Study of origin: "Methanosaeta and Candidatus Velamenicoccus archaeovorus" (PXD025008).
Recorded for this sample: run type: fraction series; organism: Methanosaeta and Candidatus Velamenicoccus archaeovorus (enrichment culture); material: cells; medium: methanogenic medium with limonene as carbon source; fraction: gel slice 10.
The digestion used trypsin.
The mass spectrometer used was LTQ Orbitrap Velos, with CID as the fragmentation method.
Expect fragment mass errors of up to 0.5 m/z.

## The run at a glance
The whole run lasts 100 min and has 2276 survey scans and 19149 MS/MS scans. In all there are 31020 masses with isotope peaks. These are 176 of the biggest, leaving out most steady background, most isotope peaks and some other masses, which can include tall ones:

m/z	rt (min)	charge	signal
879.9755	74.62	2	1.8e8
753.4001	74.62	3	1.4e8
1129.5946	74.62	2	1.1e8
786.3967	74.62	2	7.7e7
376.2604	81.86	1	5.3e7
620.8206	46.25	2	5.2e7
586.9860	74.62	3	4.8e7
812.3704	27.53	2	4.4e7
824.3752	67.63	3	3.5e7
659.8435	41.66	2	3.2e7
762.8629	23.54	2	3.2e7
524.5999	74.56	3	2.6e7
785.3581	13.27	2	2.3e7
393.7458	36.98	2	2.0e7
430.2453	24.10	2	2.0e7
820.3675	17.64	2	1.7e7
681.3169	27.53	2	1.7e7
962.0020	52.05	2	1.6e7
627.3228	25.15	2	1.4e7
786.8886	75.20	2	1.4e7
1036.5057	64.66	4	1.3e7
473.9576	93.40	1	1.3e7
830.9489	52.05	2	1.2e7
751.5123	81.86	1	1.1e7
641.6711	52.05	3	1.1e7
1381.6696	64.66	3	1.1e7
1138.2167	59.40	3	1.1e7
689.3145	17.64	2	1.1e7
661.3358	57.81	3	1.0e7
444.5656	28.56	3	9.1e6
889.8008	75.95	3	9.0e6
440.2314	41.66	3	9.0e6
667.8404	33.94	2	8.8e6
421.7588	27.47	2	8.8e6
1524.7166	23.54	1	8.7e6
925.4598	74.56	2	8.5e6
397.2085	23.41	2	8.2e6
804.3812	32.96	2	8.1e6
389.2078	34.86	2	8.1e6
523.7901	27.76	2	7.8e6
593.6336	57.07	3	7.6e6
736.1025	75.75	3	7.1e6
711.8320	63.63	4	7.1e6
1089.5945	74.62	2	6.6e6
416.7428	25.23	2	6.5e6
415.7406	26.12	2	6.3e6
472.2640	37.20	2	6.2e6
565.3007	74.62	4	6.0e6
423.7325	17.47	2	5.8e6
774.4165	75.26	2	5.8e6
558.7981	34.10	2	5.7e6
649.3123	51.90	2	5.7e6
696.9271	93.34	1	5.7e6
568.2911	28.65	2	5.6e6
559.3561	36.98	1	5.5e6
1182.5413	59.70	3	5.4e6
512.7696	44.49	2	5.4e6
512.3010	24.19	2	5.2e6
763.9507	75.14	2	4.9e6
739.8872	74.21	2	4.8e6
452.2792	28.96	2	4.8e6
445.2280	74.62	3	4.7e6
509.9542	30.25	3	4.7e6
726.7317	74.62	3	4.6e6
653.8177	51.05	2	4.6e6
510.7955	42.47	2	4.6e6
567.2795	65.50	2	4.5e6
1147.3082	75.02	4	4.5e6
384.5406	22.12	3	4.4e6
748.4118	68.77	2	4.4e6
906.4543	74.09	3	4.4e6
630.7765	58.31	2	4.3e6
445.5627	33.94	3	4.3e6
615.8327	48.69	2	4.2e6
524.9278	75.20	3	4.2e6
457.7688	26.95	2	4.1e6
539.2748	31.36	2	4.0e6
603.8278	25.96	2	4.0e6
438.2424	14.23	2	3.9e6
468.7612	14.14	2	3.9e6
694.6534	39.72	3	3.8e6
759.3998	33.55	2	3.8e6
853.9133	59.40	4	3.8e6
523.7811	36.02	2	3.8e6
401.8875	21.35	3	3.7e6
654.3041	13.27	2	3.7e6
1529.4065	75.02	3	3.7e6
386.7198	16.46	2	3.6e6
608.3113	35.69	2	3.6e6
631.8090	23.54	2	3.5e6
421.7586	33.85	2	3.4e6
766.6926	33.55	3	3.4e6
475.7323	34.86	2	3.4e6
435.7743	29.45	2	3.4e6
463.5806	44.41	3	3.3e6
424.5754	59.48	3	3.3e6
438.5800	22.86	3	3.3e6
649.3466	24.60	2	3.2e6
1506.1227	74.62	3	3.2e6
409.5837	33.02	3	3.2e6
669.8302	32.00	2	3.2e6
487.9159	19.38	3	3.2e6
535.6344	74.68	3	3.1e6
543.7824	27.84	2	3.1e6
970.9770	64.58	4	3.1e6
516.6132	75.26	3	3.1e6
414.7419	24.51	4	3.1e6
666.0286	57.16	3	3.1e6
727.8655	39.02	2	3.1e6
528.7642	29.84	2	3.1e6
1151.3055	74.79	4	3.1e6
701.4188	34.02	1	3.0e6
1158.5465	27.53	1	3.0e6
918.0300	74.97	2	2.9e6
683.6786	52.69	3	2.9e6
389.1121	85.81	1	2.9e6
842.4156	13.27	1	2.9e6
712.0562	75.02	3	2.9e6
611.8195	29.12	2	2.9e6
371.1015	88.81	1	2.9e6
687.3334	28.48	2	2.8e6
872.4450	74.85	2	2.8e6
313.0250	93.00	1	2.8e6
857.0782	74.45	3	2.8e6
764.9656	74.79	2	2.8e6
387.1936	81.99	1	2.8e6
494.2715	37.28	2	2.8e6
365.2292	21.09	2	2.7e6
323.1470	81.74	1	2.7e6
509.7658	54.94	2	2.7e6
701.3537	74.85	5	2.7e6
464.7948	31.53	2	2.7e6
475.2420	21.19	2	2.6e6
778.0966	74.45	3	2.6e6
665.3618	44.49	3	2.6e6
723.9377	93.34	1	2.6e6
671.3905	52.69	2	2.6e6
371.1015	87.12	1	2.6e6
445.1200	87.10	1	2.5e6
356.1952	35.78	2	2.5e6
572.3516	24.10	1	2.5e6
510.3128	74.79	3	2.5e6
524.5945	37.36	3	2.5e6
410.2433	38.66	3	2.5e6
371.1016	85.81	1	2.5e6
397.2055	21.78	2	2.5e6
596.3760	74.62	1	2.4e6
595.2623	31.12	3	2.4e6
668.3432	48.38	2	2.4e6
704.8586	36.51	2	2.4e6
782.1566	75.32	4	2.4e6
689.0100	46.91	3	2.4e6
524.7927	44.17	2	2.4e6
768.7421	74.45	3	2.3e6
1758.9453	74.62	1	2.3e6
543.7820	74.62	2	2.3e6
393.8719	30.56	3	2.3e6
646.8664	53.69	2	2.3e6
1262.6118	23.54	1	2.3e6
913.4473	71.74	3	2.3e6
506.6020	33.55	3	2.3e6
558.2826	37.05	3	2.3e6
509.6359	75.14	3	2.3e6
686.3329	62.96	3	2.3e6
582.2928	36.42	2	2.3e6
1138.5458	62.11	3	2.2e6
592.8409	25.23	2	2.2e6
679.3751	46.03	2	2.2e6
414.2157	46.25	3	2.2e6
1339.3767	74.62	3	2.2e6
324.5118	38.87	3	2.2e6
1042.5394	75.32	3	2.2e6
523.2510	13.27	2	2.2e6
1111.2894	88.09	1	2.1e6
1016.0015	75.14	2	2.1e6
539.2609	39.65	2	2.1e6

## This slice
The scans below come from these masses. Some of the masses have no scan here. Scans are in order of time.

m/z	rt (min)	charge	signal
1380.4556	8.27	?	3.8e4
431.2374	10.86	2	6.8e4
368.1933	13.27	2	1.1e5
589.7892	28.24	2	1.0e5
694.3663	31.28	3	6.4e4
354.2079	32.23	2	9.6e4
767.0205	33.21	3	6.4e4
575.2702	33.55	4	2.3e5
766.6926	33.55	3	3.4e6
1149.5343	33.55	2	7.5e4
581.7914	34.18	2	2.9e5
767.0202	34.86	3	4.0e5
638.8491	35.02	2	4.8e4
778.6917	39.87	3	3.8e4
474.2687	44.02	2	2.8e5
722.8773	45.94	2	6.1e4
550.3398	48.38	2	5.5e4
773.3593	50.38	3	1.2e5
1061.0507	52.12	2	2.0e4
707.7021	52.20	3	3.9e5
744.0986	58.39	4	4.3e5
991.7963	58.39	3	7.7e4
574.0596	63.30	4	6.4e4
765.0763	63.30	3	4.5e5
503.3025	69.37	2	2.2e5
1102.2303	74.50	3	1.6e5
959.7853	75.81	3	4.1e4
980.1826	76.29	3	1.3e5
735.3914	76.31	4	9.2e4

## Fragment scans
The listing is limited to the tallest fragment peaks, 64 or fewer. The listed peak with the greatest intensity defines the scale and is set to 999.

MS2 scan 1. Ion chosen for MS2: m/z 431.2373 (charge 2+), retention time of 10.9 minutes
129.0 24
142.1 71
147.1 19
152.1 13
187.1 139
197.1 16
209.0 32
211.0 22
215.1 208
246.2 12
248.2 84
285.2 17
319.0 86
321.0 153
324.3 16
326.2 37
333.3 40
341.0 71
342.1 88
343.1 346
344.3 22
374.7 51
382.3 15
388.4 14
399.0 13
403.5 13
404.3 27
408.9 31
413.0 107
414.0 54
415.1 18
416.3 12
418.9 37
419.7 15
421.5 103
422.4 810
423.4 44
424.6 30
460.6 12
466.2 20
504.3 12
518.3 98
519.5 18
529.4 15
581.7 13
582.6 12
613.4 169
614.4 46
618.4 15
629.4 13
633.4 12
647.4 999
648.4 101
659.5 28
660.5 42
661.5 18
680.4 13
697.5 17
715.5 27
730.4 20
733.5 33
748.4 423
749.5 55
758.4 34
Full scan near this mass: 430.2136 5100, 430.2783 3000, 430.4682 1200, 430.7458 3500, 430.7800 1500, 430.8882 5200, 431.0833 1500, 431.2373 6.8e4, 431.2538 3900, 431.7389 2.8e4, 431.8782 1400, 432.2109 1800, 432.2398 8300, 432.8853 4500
Peptide call: ITENASVK (confidence 0.99)
Peak identities: y3 (333.3), y4 (404.3), y5 (518.3), y6 (647.4), y7 (748.4), y7^2+ (374.7), b2 (215.1), b3 (344.3), b7 (715.5), y7-H2O (730.4), b3-H2O (326.2), a2 (187.1), precursor-H2O^2+ (422.4), y5 M+1 (519.5), y6 M+1 (648.4), y7 M+1 (749.5)

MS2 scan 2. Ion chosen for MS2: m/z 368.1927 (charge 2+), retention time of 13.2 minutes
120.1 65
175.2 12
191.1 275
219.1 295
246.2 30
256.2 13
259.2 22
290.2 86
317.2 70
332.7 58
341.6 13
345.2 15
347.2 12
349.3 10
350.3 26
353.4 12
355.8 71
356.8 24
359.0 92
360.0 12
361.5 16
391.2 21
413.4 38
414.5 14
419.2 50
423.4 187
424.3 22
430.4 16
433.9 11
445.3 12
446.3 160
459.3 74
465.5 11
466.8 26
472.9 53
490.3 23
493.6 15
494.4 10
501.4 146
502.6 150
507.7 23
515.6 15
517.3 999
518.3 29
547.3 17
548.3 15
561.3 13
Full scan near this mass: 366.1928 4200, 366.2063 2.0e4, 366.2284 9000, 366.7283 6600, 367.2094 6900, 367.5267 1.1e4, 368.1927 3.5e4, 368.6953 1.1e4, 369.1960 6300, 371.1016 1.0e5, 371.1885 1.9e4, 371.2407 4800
Peptide call: AFAEAAR (confidence 0.99)
Peak identities: y2 (246.2), y3 (317.2), y4 (446.3), y5 (517.3), y5^2+ (259.2), y6^2+ (332.7), b2 (219.1), b3 (290.2), b4 (419.2), b5 (490.3), a2 (191.1), a4 (391.2), precursor-H2O^2+ (359.0), F immonium (120.1), y5 M+1 (518.3)

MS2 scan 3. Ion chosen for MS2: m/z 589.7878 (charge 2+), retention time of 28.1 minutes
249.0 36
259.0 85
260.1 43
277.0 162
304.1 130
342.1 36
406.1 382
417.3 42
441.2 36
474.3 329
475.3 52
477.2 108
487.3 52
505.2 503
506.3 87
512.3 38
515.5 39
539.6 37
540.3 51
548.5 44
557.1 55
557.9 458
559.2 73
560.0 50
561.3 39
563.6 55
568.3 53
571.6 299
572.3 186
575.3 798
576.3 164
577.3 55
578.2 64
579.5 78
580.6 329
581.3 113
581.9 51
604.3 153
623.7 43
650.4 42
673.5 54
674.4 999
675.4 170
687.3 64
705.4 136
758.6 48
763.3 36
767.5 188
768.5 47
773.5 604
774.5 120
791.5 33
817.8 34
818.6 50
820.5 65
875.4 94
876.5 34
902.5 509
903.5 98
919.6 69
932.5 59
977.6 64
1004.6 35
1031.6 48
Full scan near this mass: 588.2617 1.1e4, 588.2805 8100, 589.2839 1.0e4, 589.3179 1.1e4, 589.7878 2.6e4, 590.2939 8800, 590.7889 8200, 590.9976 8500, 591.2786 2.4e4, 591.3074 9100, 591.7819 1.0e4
Peptide call: M[+15.9949]EEVVTGIER (confidence 0.99)
Peak identities: y2 (304.1), y3 (417.3), y4 (474.3), y5 (575.3), y6 (674.4), y7 (773.5), y8 (902.5), y9 (1031.6), b2 (277.0), b3 (406.1), b4 (505.2), b5 (604.3), b6 (705.4), b8 (875.4), b9 (1004.6), b2-H2O (259.0), b4-H2O (487.3), b6-H2O (687.3), a2 (249.0), a4 (477.2), precursor-H2O^2+ (580.6), y4 M+1 (475.3), b4 M+1 (506.3), y5 M+1 (576.3), y6 M+1 (675.4), y7 M+1 (774.5), b8 M+1 (876.5), y8 M+1 (903.5)

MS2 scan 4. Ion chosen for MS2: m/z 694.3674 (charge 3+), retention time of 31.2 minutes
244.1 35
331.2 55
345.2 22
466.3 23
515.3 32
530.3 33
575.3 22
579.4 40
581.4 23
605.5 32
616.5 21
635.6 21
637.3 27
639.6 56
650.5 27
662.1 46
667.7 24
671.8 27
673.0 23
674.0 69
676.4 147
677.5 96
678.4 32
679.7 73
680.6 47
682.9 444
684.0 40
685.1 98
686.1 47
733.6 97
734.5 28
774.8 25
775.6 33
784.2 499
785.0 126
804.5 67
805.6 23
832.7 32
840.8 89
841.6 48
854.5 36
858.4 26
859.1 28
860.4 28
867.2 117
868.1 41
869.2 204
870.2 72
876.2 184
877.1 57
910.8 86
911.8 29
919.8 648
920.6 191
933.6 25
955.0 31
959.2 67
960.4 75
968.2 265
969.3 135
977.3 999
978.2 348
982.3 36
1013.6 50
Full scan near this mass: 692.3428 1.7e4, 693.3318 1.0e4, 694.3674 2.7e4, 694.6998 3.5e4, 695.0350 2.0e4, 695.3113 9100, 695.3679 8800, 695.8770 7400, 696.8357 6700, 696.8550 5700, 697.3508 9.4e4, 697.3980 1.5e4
Peptide call: KDTGITASVTFRPTSTSPSK (confidence 0.99)
Peak identities: y3 (331.2), y8 (804.5), y14^2+ (733.6), y15^2+ (784.2), y16^2+ (840.8), y17^2+ (869.2), y18^2+ (919.8), y19^2+ (977.3), b2 (244.1), b3 (345.2), b5 (515.3), b17^2+ (876.2), y18-H2O^2+ (910.8), b17-H2O^2+ (867.2), b19^2+ or y19-H2O^2+ (968.2), y8 M+1 (805.6)

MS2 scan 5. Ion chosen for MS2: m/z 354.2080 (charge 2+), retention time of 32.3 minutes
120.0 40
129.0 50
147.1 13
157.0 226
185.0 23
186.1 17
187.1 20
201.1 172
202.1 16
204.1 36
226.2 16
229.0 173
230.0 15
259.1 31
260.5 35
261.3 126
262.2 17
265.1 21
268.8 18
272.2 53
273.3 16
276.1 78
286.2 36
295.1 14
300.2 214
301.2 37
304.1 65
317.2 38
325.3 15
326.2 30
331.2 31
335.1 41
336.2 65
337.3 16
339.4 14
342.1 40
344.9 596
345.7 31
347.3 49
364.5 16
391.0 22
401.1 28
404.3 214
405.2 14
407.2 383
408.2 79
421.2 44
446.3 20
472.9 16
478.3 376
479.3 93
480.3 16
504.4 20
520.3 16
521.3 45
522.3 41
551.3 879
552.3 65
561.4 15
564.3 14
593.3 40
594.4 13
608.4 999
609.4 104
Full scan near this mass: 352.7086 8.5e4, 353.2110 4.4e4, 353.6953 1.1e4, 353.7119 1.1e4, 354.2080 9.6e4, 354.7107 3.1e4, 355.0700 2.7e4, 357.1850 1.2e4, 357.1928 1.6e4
Peptide call: VGFSLGK (confidence 0.99)
Peak identities: y2 (204.1), y3 (317.2), y4 (404.3), y5 (551.3), y6 (608.4), b2 (157.0), b3 (304.1), y3-NH3 (300.2), b3-H2O (286.2), precursor-H2O^2+ (344.9), F immonium (120.0), y4 M+1 (405.2), y5 M+1 (552.3), y6 M+1 (609.4)

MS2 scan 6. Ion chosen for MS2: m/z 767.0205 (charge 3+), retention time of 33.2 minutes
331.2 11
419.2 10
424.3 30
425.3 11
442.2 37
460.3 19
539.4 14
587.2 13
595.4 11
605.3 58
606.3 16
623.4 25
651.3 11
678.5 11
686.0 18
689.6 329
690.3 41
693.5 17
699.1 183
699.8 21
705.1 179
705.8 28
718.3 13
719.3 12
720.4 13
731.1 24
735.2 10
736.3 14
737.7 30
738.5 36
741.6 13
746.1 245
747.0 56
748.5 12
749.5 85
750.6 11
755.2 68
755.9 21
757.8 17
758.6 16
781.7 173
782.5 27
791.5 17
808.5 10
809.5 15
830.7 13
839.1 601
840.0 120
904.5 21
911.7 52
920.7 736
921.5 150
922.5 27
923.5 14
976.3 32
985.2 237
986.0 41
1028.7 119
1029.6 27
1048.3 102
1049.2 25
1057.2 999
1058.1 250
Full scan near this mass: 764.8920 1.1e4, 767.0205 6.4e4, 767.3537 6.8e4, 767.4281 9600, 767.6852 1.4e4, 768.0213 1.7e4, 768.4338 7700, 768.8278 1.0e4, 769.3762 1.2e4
Peptide call: SVGSEYNALPN[+0.9840]AEEKQNYER (confidence 0.35) or SVGSEYN[+0.9840]ALPNAEEKQNYER (confidence 0.25) or SVGSEYNALPNAEEKQN[+0.9840]YER (confidence 0.20) or SVGSEYNALPNAEEKQ[+0.9840]NYER (confidence 0.05)
Peak identities for the first candidate: y11^2+ (689.6), y12^2+ (746.1), y13^2+ (781.7), y14^2+ (839.1), y15^2+ (920.7), y16^2+ (985.2), y17^2+ (1028.7), y18^2+ (1057.2), y18^3+ (705.1), b6 (623.4), y18-H2O^2+ (1048.3), y18-H2O^3+ (699.1), b5-H2O (442.2), b6-H2O (605.3), b9-NH3 (904.5), b6-H2O M+1 (606.3)

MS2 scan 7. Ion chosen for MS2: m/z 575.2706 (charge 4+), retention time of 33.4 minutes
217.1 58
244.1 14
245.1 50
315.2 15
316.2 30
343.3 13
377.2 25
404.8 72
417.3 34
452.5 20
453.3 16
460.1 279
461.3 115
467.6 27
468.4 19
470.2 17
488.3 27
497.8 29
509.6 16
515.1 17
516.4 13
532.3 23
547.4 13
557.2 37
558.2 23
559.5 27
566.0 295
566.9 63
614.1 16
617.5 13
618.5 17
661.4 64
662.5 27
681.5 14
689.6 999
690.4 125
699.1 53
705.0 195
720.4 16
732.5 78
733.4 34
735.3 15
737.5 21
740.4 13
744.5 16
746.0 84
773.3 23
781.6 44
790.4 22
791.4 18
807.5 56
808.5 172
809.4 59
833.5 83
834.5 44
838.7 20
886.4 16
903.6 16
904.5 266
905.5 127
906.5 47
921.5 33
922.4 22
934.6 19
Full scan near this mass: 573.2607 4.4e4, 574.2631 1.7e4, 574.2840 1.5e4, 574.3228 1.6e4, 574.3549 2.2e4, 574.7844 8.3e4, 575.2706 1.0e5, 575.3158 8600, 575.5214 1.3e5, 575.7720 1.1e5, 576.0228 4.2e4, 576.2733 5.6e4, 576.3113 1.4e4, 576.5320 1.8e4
Peptide call: SVGSEYNALPNAEEKQNYER (confidence 0.90)
Peak identities: y11^2+ (689.6), y12^2+ (746.0), y13^2+ (781.6), y18^3+ (705.0), b8 (808.5), b9 (921.5), b9^2+ (461.3), b8-H2O (790.4), b9-NH3 (904.5), b5 or y11^3+ (460.1), b8 M+1 (809.4), b9-NH3 M+1 (905.5), b9 M+1 (922.4)

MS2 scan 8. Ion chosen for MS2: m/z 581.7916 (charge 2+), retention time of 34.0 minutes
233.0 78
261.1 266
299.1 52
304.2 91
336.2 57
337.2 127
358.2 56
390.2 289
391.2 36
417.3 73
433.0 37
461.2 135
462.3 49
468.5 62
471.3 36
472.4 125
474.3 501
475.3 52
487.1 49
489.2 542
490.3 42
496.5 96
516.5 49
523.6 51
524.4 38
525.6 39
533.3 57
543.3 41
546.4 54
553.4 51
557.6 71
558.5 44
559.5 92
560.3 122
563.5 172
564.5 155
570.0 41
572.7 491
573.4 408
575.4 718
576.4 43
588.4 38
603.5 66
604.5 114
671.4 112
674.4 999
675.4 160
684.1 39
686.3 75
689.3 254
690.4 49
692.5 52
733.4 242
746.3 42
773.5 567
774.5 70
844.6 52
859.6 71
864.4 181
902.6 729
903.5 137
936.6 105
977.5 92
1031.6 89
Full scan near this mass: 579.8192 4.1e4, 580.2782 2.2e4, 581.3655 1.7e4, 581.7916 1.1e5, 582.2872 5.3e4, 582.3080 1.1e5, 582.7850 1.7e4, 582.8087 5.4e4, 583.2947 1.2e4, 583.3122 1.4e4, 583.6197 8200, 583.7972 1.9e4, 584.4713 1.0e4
Against scan 3, this peptide measures about 15.99 Da lighter. The peaks in common include scan 3's y2, y3, y4, y5, y6, y7, y8 and y9. Moved by the same mass: scan 3's b2 to 261.1, b3 to 390.2, b4 to 489.2, b5 to 588.4, b6 to 689.3.
Peptide call: MEEVVTGIER (confidence 0.99)
Peak identities: y2 (304.2), y3 (417.3), y4 (474.3), y5 (575.4), y6 (674.4), y7 (773.5), y8 (902.6), y9 (1031.6), b2 (261.1), b3 (390.2), b4 (489.2), b5 (588.4), b6 (689.3), b7 (746.3), b8 (859.6), b4-H2O (471.3), b6-H2O (671.4), a2 (233.0), a4 (461.2), a5 (560.3), precursor-H2O^2+ (572.7), b3 M+1 (391.2), y4 M+1 (475.3), b4 M+1 (490.3), y5 M+1 (576.4), y6 M+1 (675.4), b6 M+1 (690.4), y7 M+1 (774.5), y8 M+1 (903.5)

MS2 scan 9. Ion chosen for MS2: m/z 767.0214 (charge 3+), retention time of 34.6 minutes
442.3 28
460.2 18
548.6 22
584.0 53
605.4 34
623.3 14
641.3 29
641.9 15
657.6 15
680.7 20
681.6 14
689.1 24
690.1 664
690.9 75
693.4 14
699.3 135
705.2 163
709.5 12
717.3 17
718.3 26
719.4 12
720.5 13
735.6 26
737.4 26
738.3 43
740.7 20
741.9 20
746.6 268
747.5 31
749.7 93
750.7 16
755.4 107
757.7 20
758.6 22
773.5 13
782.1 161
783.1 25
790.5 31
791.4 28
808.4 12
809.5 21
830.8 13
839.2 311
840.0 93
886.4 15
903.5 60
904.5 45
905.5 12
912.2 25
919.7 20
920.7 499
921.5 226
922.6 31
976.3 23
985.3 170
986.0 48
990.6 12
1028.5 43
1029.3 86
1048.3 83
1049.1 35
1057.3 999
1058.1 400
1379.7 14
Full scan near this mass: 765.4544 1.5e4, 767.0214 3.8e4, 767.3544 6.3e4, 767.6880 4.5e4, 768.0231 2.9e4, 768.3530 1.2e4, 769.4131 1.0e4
Compared with scan 7, this peptide measures about 0.99 Da heavier. The peaks in common include scan 7's y11^2+, y13^2+ and y18^3+.
Peptide call: SVGSEYNALPN[+0.9840]AEEKQNYER (confidence 0.55) or SVGSEYNALPNAEEKQN[+0.9840]YER (confidence 0.25) or SVGSEYNALPNAEEKQ[+0.9840]NYER (confidence 0.10)
Peak identities for the first candidate: y9^2+ (584.0), y10^2+ (641.3), y11^2+ (690.1), y12^2+ (746.6), y13^2+ (782.1), y14^2+ (839.2), y15^2+ (920.7), y16^2+ (985.3), y17^2+ (1028.5), y18^2+ (1057.3), y18^3+ (705.2), b5-H2O (442.3), b6-H2O (605.4), b8-H2O (790.5), b9-H2O (903.5), y18-H2O^3+ or y18-NH3^3+ (699.3), y18-H2O^2+ or y18-NH3^2+ (1048.3)

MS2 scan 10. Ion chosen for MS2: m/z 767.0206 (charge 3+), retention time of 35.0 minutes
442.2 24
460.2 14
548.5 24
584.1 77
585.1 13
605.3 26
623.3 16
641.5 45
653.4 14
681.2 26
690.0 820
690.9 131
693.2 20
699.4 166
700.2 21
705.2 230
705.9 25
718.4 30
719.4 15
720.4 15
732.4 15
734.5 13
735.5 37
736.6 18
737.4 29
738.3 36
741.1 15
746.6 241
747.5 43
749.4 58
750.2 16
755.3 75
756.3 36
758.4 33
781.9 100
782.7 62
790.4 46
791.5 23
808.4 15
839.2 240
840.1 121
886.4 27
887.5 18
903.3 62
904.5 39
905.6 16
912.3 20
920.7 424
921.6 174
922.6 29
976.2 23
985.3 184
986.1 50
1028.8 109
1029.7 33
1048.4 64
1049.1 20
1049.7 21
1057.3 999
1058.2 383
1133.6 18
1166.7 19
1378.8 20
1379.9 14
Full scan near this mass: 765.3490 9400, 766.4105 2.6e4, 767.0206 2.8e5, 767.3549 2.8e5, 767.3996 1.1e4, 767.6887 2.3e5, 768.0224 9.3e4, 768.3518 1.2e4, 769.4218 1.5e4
Relative to scan 7, this peptide measures about 0.99 Da heavier. The peaks in common include scan 7's y11^2+, y13^2+ and y18^3+.
Peptide call: SVGSEYNALPN[+0.9840]AEEKQNYER (confidence 0.75) or SVGSEYNALPNAEEKQN[+0.9840]YER (confidence 0.15)
Peak identities for the first candidate: y8^2+ (548.5), y10^2+ (641.5), y11^2+ (690.0), y12^2+ (746.6), y13^2+ (781.9), y14^2+ (839.2), y15^2+ (920.7), y16^2+ (985.3), y17^2+ (1028.8), y18^2+ (1057.3), y18^3+ (705.2), b7 (737.4), b5-H2O (442.2), b6-H2O (605.3), b8-H2O (790.4), b9-H2O (903.3), y18-H2O^3+ or y18-NH3^3+ (699.4), b8-H2O M+1 (791.5), b9-H2O M+1 (904.5)

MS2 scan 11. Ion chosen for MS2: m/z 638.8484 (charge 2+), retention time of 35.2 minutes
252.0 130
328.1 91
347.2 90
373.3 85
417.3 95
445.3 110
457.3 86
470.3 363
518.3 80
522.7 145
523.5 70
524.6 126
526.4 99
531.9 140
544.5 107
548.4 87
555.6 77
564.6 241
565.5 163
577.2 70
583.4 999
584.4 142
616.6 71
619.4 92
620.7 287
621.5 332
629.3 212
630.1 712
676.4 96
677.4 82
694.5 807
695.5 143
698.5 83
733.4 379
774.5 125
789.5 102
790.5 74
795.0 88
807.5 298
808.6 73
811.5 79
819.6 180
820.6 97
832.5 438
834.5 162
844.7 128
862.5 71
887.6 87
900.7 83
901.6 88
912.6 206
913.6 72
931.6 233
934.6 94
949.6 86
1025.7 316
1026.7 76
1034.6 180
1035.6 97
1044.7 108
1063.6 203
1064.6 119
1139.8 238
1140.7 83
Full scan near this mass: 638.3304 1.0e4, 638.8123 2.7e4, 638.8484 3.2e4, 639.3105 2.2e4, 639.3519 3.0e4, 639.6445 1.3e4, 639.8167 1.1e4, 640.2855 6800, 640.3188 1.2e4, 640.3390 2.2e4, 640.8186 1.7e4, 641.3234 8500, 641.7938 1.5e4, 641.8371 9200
Peptide call: HNLTIDLPPEK (confidence 0.99)
Peak identities: y3 (373.3), y4 (470.3), y5 (583.4), y6 (698.5), y7 (811.5), y8 (912.6), y9 (1025.7), y10 (1139.8), b2 (252.0), b6 (694.5), b7 (807.5), b3-H2O (347.2), b6-H2O (676.4), b7-H2O (789.5), b8-NH3 (887.6), precursor-H2O^2+ (630.1), y5 M+1 (584.4), b6 M+1 (695.5), b7 M+1 (808.6), y8 M+1 (913.6), y9 M+1 (1026.7), y10 M+1 (1140.7)

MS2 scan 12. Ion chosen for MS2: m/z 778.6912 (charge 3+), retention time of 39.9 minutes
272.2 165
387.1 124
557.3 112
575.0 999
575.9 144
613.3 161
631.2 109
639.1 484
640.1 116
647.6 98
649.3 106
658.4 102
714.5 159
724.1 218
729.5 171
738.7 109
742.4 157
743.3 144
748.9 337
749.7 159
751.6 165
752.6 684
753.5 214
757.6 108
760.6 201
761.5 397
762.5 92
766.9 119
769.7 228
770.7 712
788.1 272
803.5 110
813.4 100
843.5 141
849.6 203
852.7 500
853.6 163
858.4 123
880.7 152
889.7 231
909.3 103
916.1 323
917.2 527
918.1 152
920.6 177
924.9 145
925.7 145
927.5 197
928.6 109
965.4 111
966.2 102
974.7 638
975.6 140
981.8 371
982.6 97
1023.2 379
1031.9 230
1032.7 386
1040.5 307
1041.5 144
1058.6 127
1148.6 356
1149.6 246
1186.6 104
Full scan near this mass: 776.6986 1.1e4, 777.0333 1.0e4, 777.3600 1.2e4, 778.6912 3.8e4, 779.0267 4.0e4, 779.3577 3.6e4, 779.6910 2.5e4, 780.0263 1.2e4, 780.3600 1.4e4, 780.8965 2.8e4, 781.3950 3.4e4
Peptide call: EGGEEEEAGGLKPMAAEM[+15.9949]VEVR (confidence 0.99)
Peak identities: y5 (649.3), y7 (849.6), y8 (920.6), y10 (1148.6), y10^2+ (575.0), y11^2+ (639.1), y13^2+ (724.1), y14^2+ (752.6), y15^2+ (788.1), y16^2+ (852.7), y18^2+ (981.8), b6 (631.2), b11 (1058.6), b12 (1186.6), b6-H2O (613.3), b7-H2O (742.4), b8-H2O (813.4), b10-H2O (927.5), b7 or y6-H2O (760.6), b17^2+ or y16-H2O^2+ (843.5), y17^2+ or b18^2+ (917.2), b10-H2O M+1 (928.6), y10 M+1 (1149.6)

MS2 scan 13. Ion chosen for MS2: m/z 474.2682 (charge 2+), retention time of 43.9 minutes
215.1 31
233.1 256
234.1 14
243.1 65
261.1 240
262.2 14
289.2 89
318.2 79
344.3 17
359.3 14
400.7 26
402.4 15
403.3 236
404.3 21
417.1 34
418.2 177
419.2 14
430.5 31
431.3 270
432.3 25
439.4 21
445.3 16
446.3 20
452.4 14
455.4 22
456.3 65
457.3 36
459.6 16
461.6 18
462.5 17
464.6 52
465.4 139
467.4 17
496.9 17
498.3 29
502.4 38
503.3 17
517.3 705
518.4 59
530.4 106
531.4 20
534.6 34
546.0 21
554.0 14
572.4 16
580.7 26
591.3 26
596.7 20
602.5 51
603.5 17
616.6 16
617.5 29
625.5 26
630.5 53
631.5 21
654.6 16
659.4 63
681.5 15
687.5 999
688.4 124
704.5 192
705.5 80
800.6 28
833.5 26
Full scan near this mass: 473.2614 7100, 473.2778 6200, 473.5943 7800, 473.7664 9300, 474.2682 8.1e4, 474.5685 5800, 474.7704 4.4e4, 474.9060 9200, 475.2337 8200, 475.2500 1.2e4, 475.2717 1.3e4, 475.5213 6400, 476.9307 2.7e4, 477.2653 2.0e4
Peptide call: FLGIVEGGR (confidence 0.99)
Peak identities: y3 (289.2), y4 (418.2), y5 (517.3), y6 (630.5), y7 (687.5), y8 (800.6), b2 (261.1), b3 (318.2), b4 (431.3), b5 (530.4), b6 (659.4), y2-NH3 (215.1), b2-H2O (243.1), a2 (233.1), a4 (403.3), a5 (502.4), precursor-H2O^2+ (465.4), y4 M+1 (419.2), b4 M+1 (432.3), y5 M+1 (518.4), b5 M+1 (531.4), y6 M+1 (631.5), y7 M+1 (688.4)

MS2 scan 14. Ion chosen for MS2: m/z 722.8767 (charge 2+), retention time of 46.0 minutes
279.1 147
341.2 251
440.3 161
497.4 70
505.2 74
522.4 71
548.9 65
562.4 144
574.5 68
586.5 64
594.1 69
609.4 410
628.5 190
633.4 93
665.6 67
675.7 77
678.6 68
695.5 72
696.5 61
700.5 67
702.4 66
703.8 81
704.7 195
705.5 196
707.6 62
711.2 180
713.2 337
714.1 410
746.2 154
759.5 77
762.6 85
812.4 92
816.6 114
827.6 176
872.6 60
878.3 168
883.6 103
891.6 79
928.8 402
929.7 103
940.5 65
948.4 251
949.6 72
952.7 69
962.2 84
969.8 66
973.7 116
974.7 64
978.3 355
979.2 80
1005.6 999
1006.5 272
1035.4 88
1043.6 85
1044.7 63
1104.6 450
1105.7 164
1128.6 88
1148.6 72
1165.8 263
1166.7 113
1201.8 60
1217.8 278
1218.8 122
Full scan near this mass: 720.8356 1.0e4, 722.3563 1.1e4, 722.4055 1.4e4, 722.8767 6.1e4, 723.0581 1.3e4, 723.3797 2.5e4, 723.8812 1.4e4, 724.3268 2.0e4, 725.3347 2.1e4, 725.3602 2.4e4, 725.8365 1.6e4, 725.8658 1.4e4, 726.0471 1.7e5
Peptide call: NILVGGEEAGGMGLK (confidence 0.99)
Peak identities: y5 (505.2), y6 (562.4), y7 (633.4), y8 (762.6), y9 (891.6), y10 (948.4), y11 (1005.6), y12 (1104.6), y13 (1217.8), y13^2+ (609.4), b3 (341.2), b4 (440.3), b5 (497.4), b8 (812.4), b9 (883.6), b10 (940.5), b12 (1128.6), b7-H2O (665.6), precursor-H2O^2+ (714.1), y10 M+1 (949.6), y11 M+1 (1006.5), y12 M+1 (1105.7), y13 M+1 (1218.8)

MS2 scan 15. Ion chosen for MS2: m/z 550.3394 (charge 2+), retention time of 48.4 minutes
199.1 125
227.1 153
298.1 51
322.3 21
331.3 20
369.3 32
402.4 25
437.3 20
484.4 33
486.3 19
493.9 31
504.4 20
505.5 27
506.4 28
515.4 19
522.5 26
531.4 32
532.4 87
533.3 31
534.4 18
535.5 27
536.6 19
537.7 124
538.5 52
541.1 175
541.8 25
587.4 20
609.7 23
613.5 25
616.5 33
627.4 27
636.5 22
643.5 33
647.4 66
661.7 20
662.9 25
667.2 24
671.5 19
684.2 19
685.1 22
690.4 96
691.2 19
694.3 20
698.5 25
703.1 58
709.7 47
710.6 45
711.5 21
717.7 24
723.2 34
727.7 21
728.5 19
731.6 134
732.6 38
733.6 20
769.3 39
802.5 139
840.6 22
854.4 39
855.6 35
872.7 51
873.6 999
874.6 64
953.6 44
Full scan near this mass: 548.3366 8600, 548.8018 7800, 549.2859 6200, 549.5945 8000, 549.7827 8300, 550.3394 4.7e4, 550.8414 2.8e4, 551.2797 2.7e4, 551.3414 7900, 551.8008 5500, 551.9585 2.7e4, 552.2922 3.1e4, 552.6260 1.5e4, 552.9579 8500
Peptide call: LIAADTLAAIK (confidence 0.99)
Peak identities: y3 (331.3), y4 (402.4), y6 (616.5), y7 (731.6), y8 (802.5), y9 (873.6), b2 (227.1), b3 (298.1), b4 (369.3), b5 (484.4), b7 (698.5), b9 (840.6), b10 (953.6), a2 (199.1), precursor-H2O^2+ (541.1), y7 M+1 (732.6), y9 M+1 (874.6)

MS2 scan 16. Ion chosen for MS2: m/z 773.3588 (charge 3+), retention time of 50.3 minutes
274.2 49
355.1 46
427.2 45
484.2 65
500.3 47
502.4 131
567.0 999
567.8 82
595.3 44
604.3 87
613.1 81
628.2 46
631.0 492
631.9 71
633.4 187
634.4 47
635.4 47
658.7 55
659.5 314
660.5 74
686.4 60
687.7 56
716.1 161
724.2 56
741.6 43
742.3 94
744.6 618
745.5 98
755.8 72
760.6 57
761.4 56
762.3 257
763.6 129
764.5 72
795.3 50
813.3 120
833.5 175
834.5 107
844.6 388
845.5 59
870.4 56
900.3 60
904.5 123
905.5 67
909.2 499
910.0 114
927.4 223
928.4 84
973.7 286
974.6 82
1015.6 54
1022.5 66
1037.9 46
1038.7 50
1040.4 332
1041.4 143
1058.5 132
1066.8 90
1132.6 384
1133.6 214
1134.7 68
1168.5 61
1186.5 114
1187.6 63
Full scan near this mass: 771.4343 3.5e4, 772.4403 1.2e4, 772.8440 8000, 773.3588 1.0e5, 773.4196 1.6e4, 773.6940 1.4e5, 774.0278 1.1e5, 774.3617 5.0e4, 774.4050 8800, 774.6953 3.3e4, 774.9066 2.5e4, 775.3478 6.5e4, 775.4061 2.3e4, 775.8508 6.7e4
Compared with scan 12, this peptide measures about 16.00 Da lighter. Shared peaks include scan 12's b11 and b12. Shifted by that mass, divided by the ion's charge: scan 12's y5 to 633.4, y7 to 833.5, y8 to 904.5, y10 to 1132.6, y10^2+ to 567.0.
Peptide call: EGGEEEEAGGLKPMAAEMVEVR (confidence 0.99)
Peak identities: y2 (274.2), y4 (502.4), y5 (633.4), y6 (762.3), y7 (833.5), y8 (904.5), y10 (1132.6), y10^2+ (567.0), y11^2+ (631.0), y13^2+ (716.1), y14^2+ (744.6), y16^2+ (844.6), y18^2+ (973.7), y20^2+ (1066.8), b11 (1058.5), b12 (1186.5), b4-H2O (355.1), b5-H2O (484.2), b7-H2O (742.3), b8-H2O (813.3), b9-H2O (870.4), b10-H2O (927.4), b12-H2O (1168.5), y17^2+ or b18^2+ (909.2), y5 M+1 (634.4), y7 M+1 (834.5), y8 M+1 (905.5), b10-H2O M+1 (928.4), y10 M+1 (1133.6), b12 M+1 (1187.6)

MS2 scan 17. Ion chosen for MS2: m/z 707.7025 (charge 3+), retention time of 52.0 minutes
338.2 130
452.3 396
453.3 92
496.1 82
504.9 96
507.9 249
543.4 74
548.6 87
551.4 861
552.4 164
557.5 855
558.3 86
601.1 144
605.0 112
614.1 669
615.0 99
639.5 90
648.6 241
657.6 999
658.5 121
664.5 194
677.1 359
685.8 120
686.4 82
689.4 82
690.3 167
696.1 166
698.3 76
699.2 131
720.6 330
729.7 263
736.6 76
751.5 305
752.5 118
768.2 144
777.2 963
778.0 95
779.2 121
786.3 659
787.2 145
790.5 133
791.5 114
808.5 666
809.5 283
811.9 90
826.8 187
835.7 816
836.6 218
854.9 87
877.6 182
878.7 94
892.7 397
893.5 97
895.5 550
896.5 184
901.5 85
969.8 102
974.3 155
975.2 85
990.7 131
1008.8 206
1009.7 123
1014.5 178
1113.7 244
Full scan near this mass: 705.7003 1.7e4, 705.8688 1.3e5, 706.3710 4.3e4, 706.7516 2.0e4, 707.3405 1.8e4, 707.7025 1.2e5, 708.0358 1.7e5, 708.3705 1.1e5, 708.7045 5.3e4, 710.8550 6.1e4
Peptide call: TAQREEADLVLSGSLVNYR (confidence 0.99)
Peak identities: y2 (338.2), y3 (452.3), y4 (551.4), y5 (664.5), y6 (751.5), y7 (808.5), y8 (895.5), y9^2+ (504.9), b8 (901.5), b9 (1014.5), b9^2+ (507.9), b10 (1113.7), b10^2+ (557.5), b11^2+ (614.1), b12^2+ (657.6), b14^2+ (729.7), b15^2+ (786.3), b16^2+ (835.7), b17^2+ (892.7), b18^2+ (974.3), y7-H2O (790.5), b6-NH3 (698.3), b11-H2O^2+ (605.0), b13-H2O^2+ (677.1), b14-H2O^2+ (720.6), b15-H2O^2+ (777.2), y3 M+1 (453.3), y4 M+1 (552.4), y6 M+1 (752.5), y7 M+1 (809.5), y8 M+1 (896.5)

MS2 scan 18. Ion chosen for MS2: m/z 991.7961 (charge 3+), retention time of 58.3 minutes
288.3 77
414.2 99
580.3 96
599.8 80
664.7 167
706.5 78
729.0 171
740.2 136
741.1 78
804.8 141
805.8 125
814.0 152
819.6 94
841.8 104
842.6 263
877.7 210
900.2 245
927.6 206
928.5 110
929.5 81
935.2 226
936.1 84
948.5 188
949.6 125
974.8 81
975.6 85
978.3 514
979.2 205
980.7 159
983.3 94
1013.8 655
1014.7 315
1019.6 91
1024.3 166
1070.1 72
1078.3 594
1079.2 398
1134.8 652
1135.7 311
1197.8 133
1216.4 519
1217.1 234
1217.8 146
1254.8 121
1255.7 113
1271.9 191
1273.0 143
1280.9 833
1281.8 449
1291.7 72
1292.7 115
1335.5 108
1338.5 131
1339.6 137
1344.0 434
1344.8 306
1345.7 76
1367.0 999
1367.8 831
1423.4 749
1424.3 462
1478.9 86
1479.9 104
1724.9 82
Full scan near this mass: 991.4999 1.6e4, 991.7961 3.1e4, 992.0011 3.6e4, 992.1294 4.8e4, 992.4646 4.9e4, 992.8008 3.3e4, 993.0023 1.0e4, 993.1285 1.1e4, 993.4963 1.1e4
Peptide call: KLGDEYLEASNAPEEERDFAEYELR (confidence 0.99)
Peak identities: y2 (288.3), y4 (580.3), y7 (927.6), y9^2+ (599.8), y10^2+ (664.7), y11^2+ (729.0), y13^2+ (841.8), y14^2+ (877.7), y16^2+ (978.3), y17^2+ (1013.8), y18^2+ (1078.3), y19^2+ (1134.8), y20^2+ (1216.4), y21^2+ (1280.9), y22^2+ (1338.5), y23^2+ (1367.0), y24^2+ (1423.4), b4 (414.2), b6 (706.5), b7 (819.6), b8 (948.5), b9 (1019.6), b12 (1291.7), b18^2+ (1024.3), b21^2+ (1197.8), b23^2+ (1344.0), y7 M+1 (928.5), b8 M+1 (949.6)

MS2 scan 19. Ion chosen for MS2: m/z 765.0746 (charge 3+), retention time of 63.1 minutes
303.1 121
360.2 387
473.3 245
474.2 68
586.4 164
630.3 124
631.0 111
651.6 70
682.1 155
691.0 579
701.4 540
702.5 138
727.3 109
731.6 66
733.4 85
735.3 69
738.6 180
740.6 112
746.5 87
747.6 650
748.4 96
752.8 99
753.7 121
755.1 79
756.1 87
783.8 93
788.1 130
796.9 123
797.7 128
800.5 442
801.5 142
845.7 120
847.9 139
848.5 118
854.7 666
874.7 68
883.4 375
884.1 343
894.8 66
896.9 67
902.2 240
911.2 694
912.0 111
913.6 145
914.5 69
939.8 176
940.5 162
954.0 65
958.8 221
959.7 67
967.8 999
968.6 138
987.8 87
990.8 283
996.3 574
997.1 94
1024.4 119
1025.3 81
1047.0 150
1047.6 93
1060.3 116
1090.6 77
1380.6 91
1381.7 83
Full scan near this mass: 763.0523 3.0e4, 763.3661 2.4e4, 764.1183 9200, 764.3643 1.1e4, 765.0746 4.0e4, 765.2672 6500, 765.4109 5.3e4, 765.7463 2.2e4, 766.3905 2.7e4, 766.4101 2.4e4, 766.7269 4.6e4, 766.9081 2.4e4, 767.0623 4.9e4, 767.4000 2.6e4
Peptide call: ISLTIAQSNHEGEIVDLIGGAR (confidence 0.99)
Peak identities: y3 (303.1), y4 (360.2), y5 (473.3), y6 (586.4), y7 (701.4), y8 (800.5), y9 (913.6), y14^2+ (740.6), y15^2+ (783.8), y16^2+ (847.9), y17^2+ (883.4), y19^2+ (990.8), y20^2+ (1047.0), y21^2+ (1090.6), b13 (1380.6), b13^2+ (691.0), b14^2+ (747.6), b15^2+ (796.9), b16^2+ (854.7), b17^2+ (911.2), b18^2+ (967.8), b19^2+ (996.3), b20^2+ (1024.4), b21^2+ (1060.3), y14-H2O^2+ (731.6), b13-H2O^2+ (682.1), b14-H2O^2+ (738.6), b15-H2O^2+ (788.1), b16-H2O^2+ (845.7), b17-H2O^2+ (902.2), b18-H2O^2+ (958.8), b7 or y21^3+ (727.3), y5 M+1 (474.2), y7 M+1 (702.5), y8 M+1 (801.5), y9 M+1 (914.5), b13 M+1 (1381.7)

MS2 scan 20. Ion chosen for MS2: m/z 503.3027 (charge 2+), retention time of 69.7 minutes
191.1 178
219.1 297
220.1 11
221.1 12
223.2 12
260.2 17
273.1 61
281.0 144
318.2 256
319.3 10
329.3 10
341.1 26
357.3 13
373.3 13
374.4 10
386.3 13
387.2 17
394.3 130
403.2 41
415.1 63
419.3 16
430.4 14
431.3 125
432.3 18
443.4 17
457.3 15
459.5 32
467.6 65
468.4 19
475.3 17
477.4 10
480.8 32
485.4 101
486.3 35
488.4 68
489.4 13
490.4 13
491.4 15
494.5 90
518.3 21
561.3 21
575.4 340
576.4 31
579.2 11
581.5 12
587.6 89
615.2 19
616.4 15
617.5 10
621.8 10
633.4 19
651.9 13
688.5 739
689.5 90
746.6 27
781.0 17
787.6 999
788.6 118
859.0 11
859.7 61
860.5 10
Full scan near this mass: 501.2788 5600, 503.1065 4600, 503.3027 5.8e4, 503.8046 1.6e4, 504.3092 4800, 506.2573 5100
Peptide call: AFVLSDLLK (confidence 0.99)
Peak identities: y4 (488.4), y5 (575.4), y6 (688.5), y7 (787.6), y7^2+ (394.3), b2 (219.1), b3 (318.2), b4 (431.3), b5 (518.3), b7 (746.6), b8 (859.7), a2 (191.1), precursor-H2O^2+ (494.5), b4 M+1 (432.3), y4 M+1 (489.4), y5 M+1 (576.4), y6 M+1 (689.5), y7 M+1 (788.6), b8 M+1 (860.5)

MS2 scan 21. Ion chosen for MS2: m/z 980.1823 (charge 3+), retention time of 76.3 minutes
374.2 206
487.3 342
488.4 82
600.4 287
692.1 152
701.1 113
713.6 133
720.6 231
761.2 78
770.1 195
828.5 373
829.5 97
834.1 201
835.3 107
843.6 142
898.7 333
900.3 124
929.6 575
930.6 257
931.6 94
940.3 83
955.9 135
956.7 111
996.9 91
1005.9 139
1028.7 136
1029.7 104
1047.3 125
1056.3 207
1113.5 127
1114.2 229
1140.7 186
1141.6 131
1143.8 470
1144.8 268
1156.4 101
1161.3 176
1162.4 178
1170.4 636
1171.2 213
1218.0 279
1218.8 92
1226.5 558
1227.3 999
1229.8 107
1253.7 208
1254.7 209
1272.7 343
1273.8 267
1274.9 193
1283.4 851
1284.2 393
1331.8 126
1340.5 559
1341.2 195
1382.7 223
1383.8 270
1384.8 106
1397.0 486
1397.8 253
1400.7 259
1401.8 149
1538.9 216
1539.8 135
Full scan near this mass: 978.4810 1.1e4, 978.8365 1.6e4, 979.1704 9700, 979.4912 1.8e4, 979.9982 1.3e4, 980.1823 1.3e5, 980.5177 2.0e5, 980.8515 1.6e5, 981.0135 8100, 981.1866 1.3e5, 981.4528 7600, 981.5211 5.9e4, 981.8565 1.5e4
Peptide call: IENVLHEFSAIEGVQEDVTDIILNIK (confidence 0.99)
Peak identities: y3 (374.2), y4 (487.3), y5 (600.4), y6 (713.6), y7 (828.5), y8 (929.6), y9 (1028.7), y10 (1143.8), y11 (1272.7), y12 (1400.7), y12^2+ (701.1), y15^2+ (843.6), y16^2+ (900.3), b10 (1140.7), b11 (1253.7), b12 (1382.7), b12^2+ (692.1), b13^2+ (720.6), b15^2+ (834.1), b16^2+ (898.7), b17^2+ (955.9), b19^2+ (1056.3), b20^2+ (1113.5), b21^2+ (1170.4), b22^2+ (1226.5), b23^2+ (1283.4), b24^2+ (1340.5), b25^2+ (1397.0), y11-H2O (1254.7), b14-H2O^2+ (761.2), b21-H2O^2+ (1161.3), b14^2+ or y14-H2O^2+ (770.1), b14 or y14-H2O (1538.9), y4 M+1 (488.4), y7 M+1 (829.5), y8 M+1 (930.6), y9 M+1 (1029.7), b10 M+1 (1141.6), y10 M+1 (1144.8), y11 M+1 (1273.8), y12 M+1 (1401.8)

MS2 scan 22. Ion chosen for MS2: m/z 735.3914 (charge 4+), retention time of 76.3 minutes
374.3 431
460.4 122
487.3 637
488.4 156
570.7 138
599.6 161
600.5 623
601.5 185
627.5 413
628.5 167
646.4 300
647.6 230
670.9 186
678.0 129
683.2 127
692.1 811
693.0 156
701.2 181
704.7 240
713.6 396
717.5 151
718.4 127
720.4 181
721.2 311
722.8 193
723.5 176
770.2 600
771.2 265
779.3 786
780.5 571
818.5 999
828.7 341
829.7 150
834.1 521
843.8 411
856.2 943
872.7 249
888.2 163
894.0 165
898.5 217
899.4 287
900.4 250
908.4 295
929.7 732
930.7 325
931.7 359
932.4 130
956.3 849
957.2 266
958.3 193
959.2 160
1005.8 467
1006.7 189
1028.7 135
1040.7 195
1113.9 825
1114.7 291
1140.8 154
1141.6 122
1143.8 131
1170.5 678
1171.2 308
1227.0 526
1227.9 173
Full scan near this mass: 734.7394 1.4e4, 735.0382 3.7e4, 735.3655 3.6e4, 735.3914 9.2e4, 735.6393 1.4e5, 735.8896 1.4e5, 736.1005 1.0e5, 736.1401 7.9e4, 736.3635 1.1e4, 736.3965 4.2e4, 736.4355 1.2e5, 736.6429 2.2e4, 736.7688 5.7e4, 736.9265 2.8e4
The same neutral mass as scan 21, in a different charge state and at about the same time. Recurring here: that scan's y3, y4, y5, y6, y8, y9, y10 and y15^2+.
Peptide call: IENVLHEFSAIEGVQEDVTDIILNIK (confidence 0.99)
Peak identities: y3 (374.3), y4 (487.3), y5 (600.5), y6 (713.6), y8 (929.7), y9 (1028.7), y10 (1143.8), y14^2+ (779.3), y15^2+ (843.8), b10 (1140.8), b11^2+ (627.5), b12^2+ (692.1), b13^2+ (720.4), b14^2+ (770.2), b15^2+ (834.1), b16^2+ (898.5), b17^2+ (956.3), b18^2+ (1005.8), b20^2+ (1113.9), b21^2+ (1170.5), b22^2+ (1227.0), y7 or y22^3+ (828.7), y4 M+1 (488.4), y5 M+1 (601.5), y8 M+1 (930.7), b10 M+1 (1141.6)

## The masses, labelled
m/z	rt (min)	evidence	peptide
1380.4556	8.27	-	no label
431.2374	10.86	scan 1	ITENASVK
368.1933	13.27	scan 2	AFAEAAR
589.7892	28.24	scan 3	M[+15.9949]EEVVTGIER
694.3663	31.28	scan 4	KDTGITASVTFRPTSTSPSK
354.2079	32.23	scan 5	VGFSLGK
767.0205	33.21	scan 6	SVGSEYNALPN[+0.9840]AEEKQNYER (site uncertain)
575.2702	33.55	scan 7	SVGSEYNALPNAEEKQNYER
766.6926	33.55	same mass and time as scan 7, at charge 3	SVGSEYNALPNAEEKQNYER
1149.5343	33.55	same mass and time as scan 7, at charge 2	SVGSEYNALPNAEEKQNYER
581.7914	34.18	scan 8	MEEVVTGIER
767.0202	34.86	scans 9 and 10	SVGSEYNALPN[+0.9840]AEEKQNYER (site uncertain)
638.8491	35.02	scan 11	HNLTIDLPPEK
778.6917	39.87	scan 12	EGGEEEEAGGLKPMAAEM[+15.9949]VEVR
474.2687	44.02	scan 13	FLGIVEGGR
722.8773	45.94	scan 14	NILVGGEEAGGMGLK
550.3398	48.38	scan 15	LIAADTLAAIK
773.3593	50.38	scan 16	EGGEEEEAGGLKPMAAEMVEVR
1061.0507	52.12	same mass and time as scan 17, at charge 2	TAQREEADLVLSGSLVNYR
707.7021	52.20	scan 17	TAQREEADLVLSGSLVNYR
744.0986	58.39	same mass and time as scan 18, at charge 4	KLGDEYLEASNAPEEERDFAEYELR
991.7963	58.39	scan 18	KLGDEYLEASNAPEEERDFAEYELR
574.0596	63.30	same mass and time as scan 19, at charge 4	ISLTIAQSNHEGEIVDLIGGAR
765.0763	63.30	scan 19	ISLTIAQSNHEGEIVDLIGGAR
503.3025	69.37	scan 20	AFVLSDLLK
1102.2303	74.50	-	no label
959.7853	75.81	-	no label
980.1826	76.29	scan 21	IENVLHEFSAIEGVQEDVTDIILNIK
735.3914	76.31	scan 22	IENVLHEFSAIEGVQEDVTDIILNIK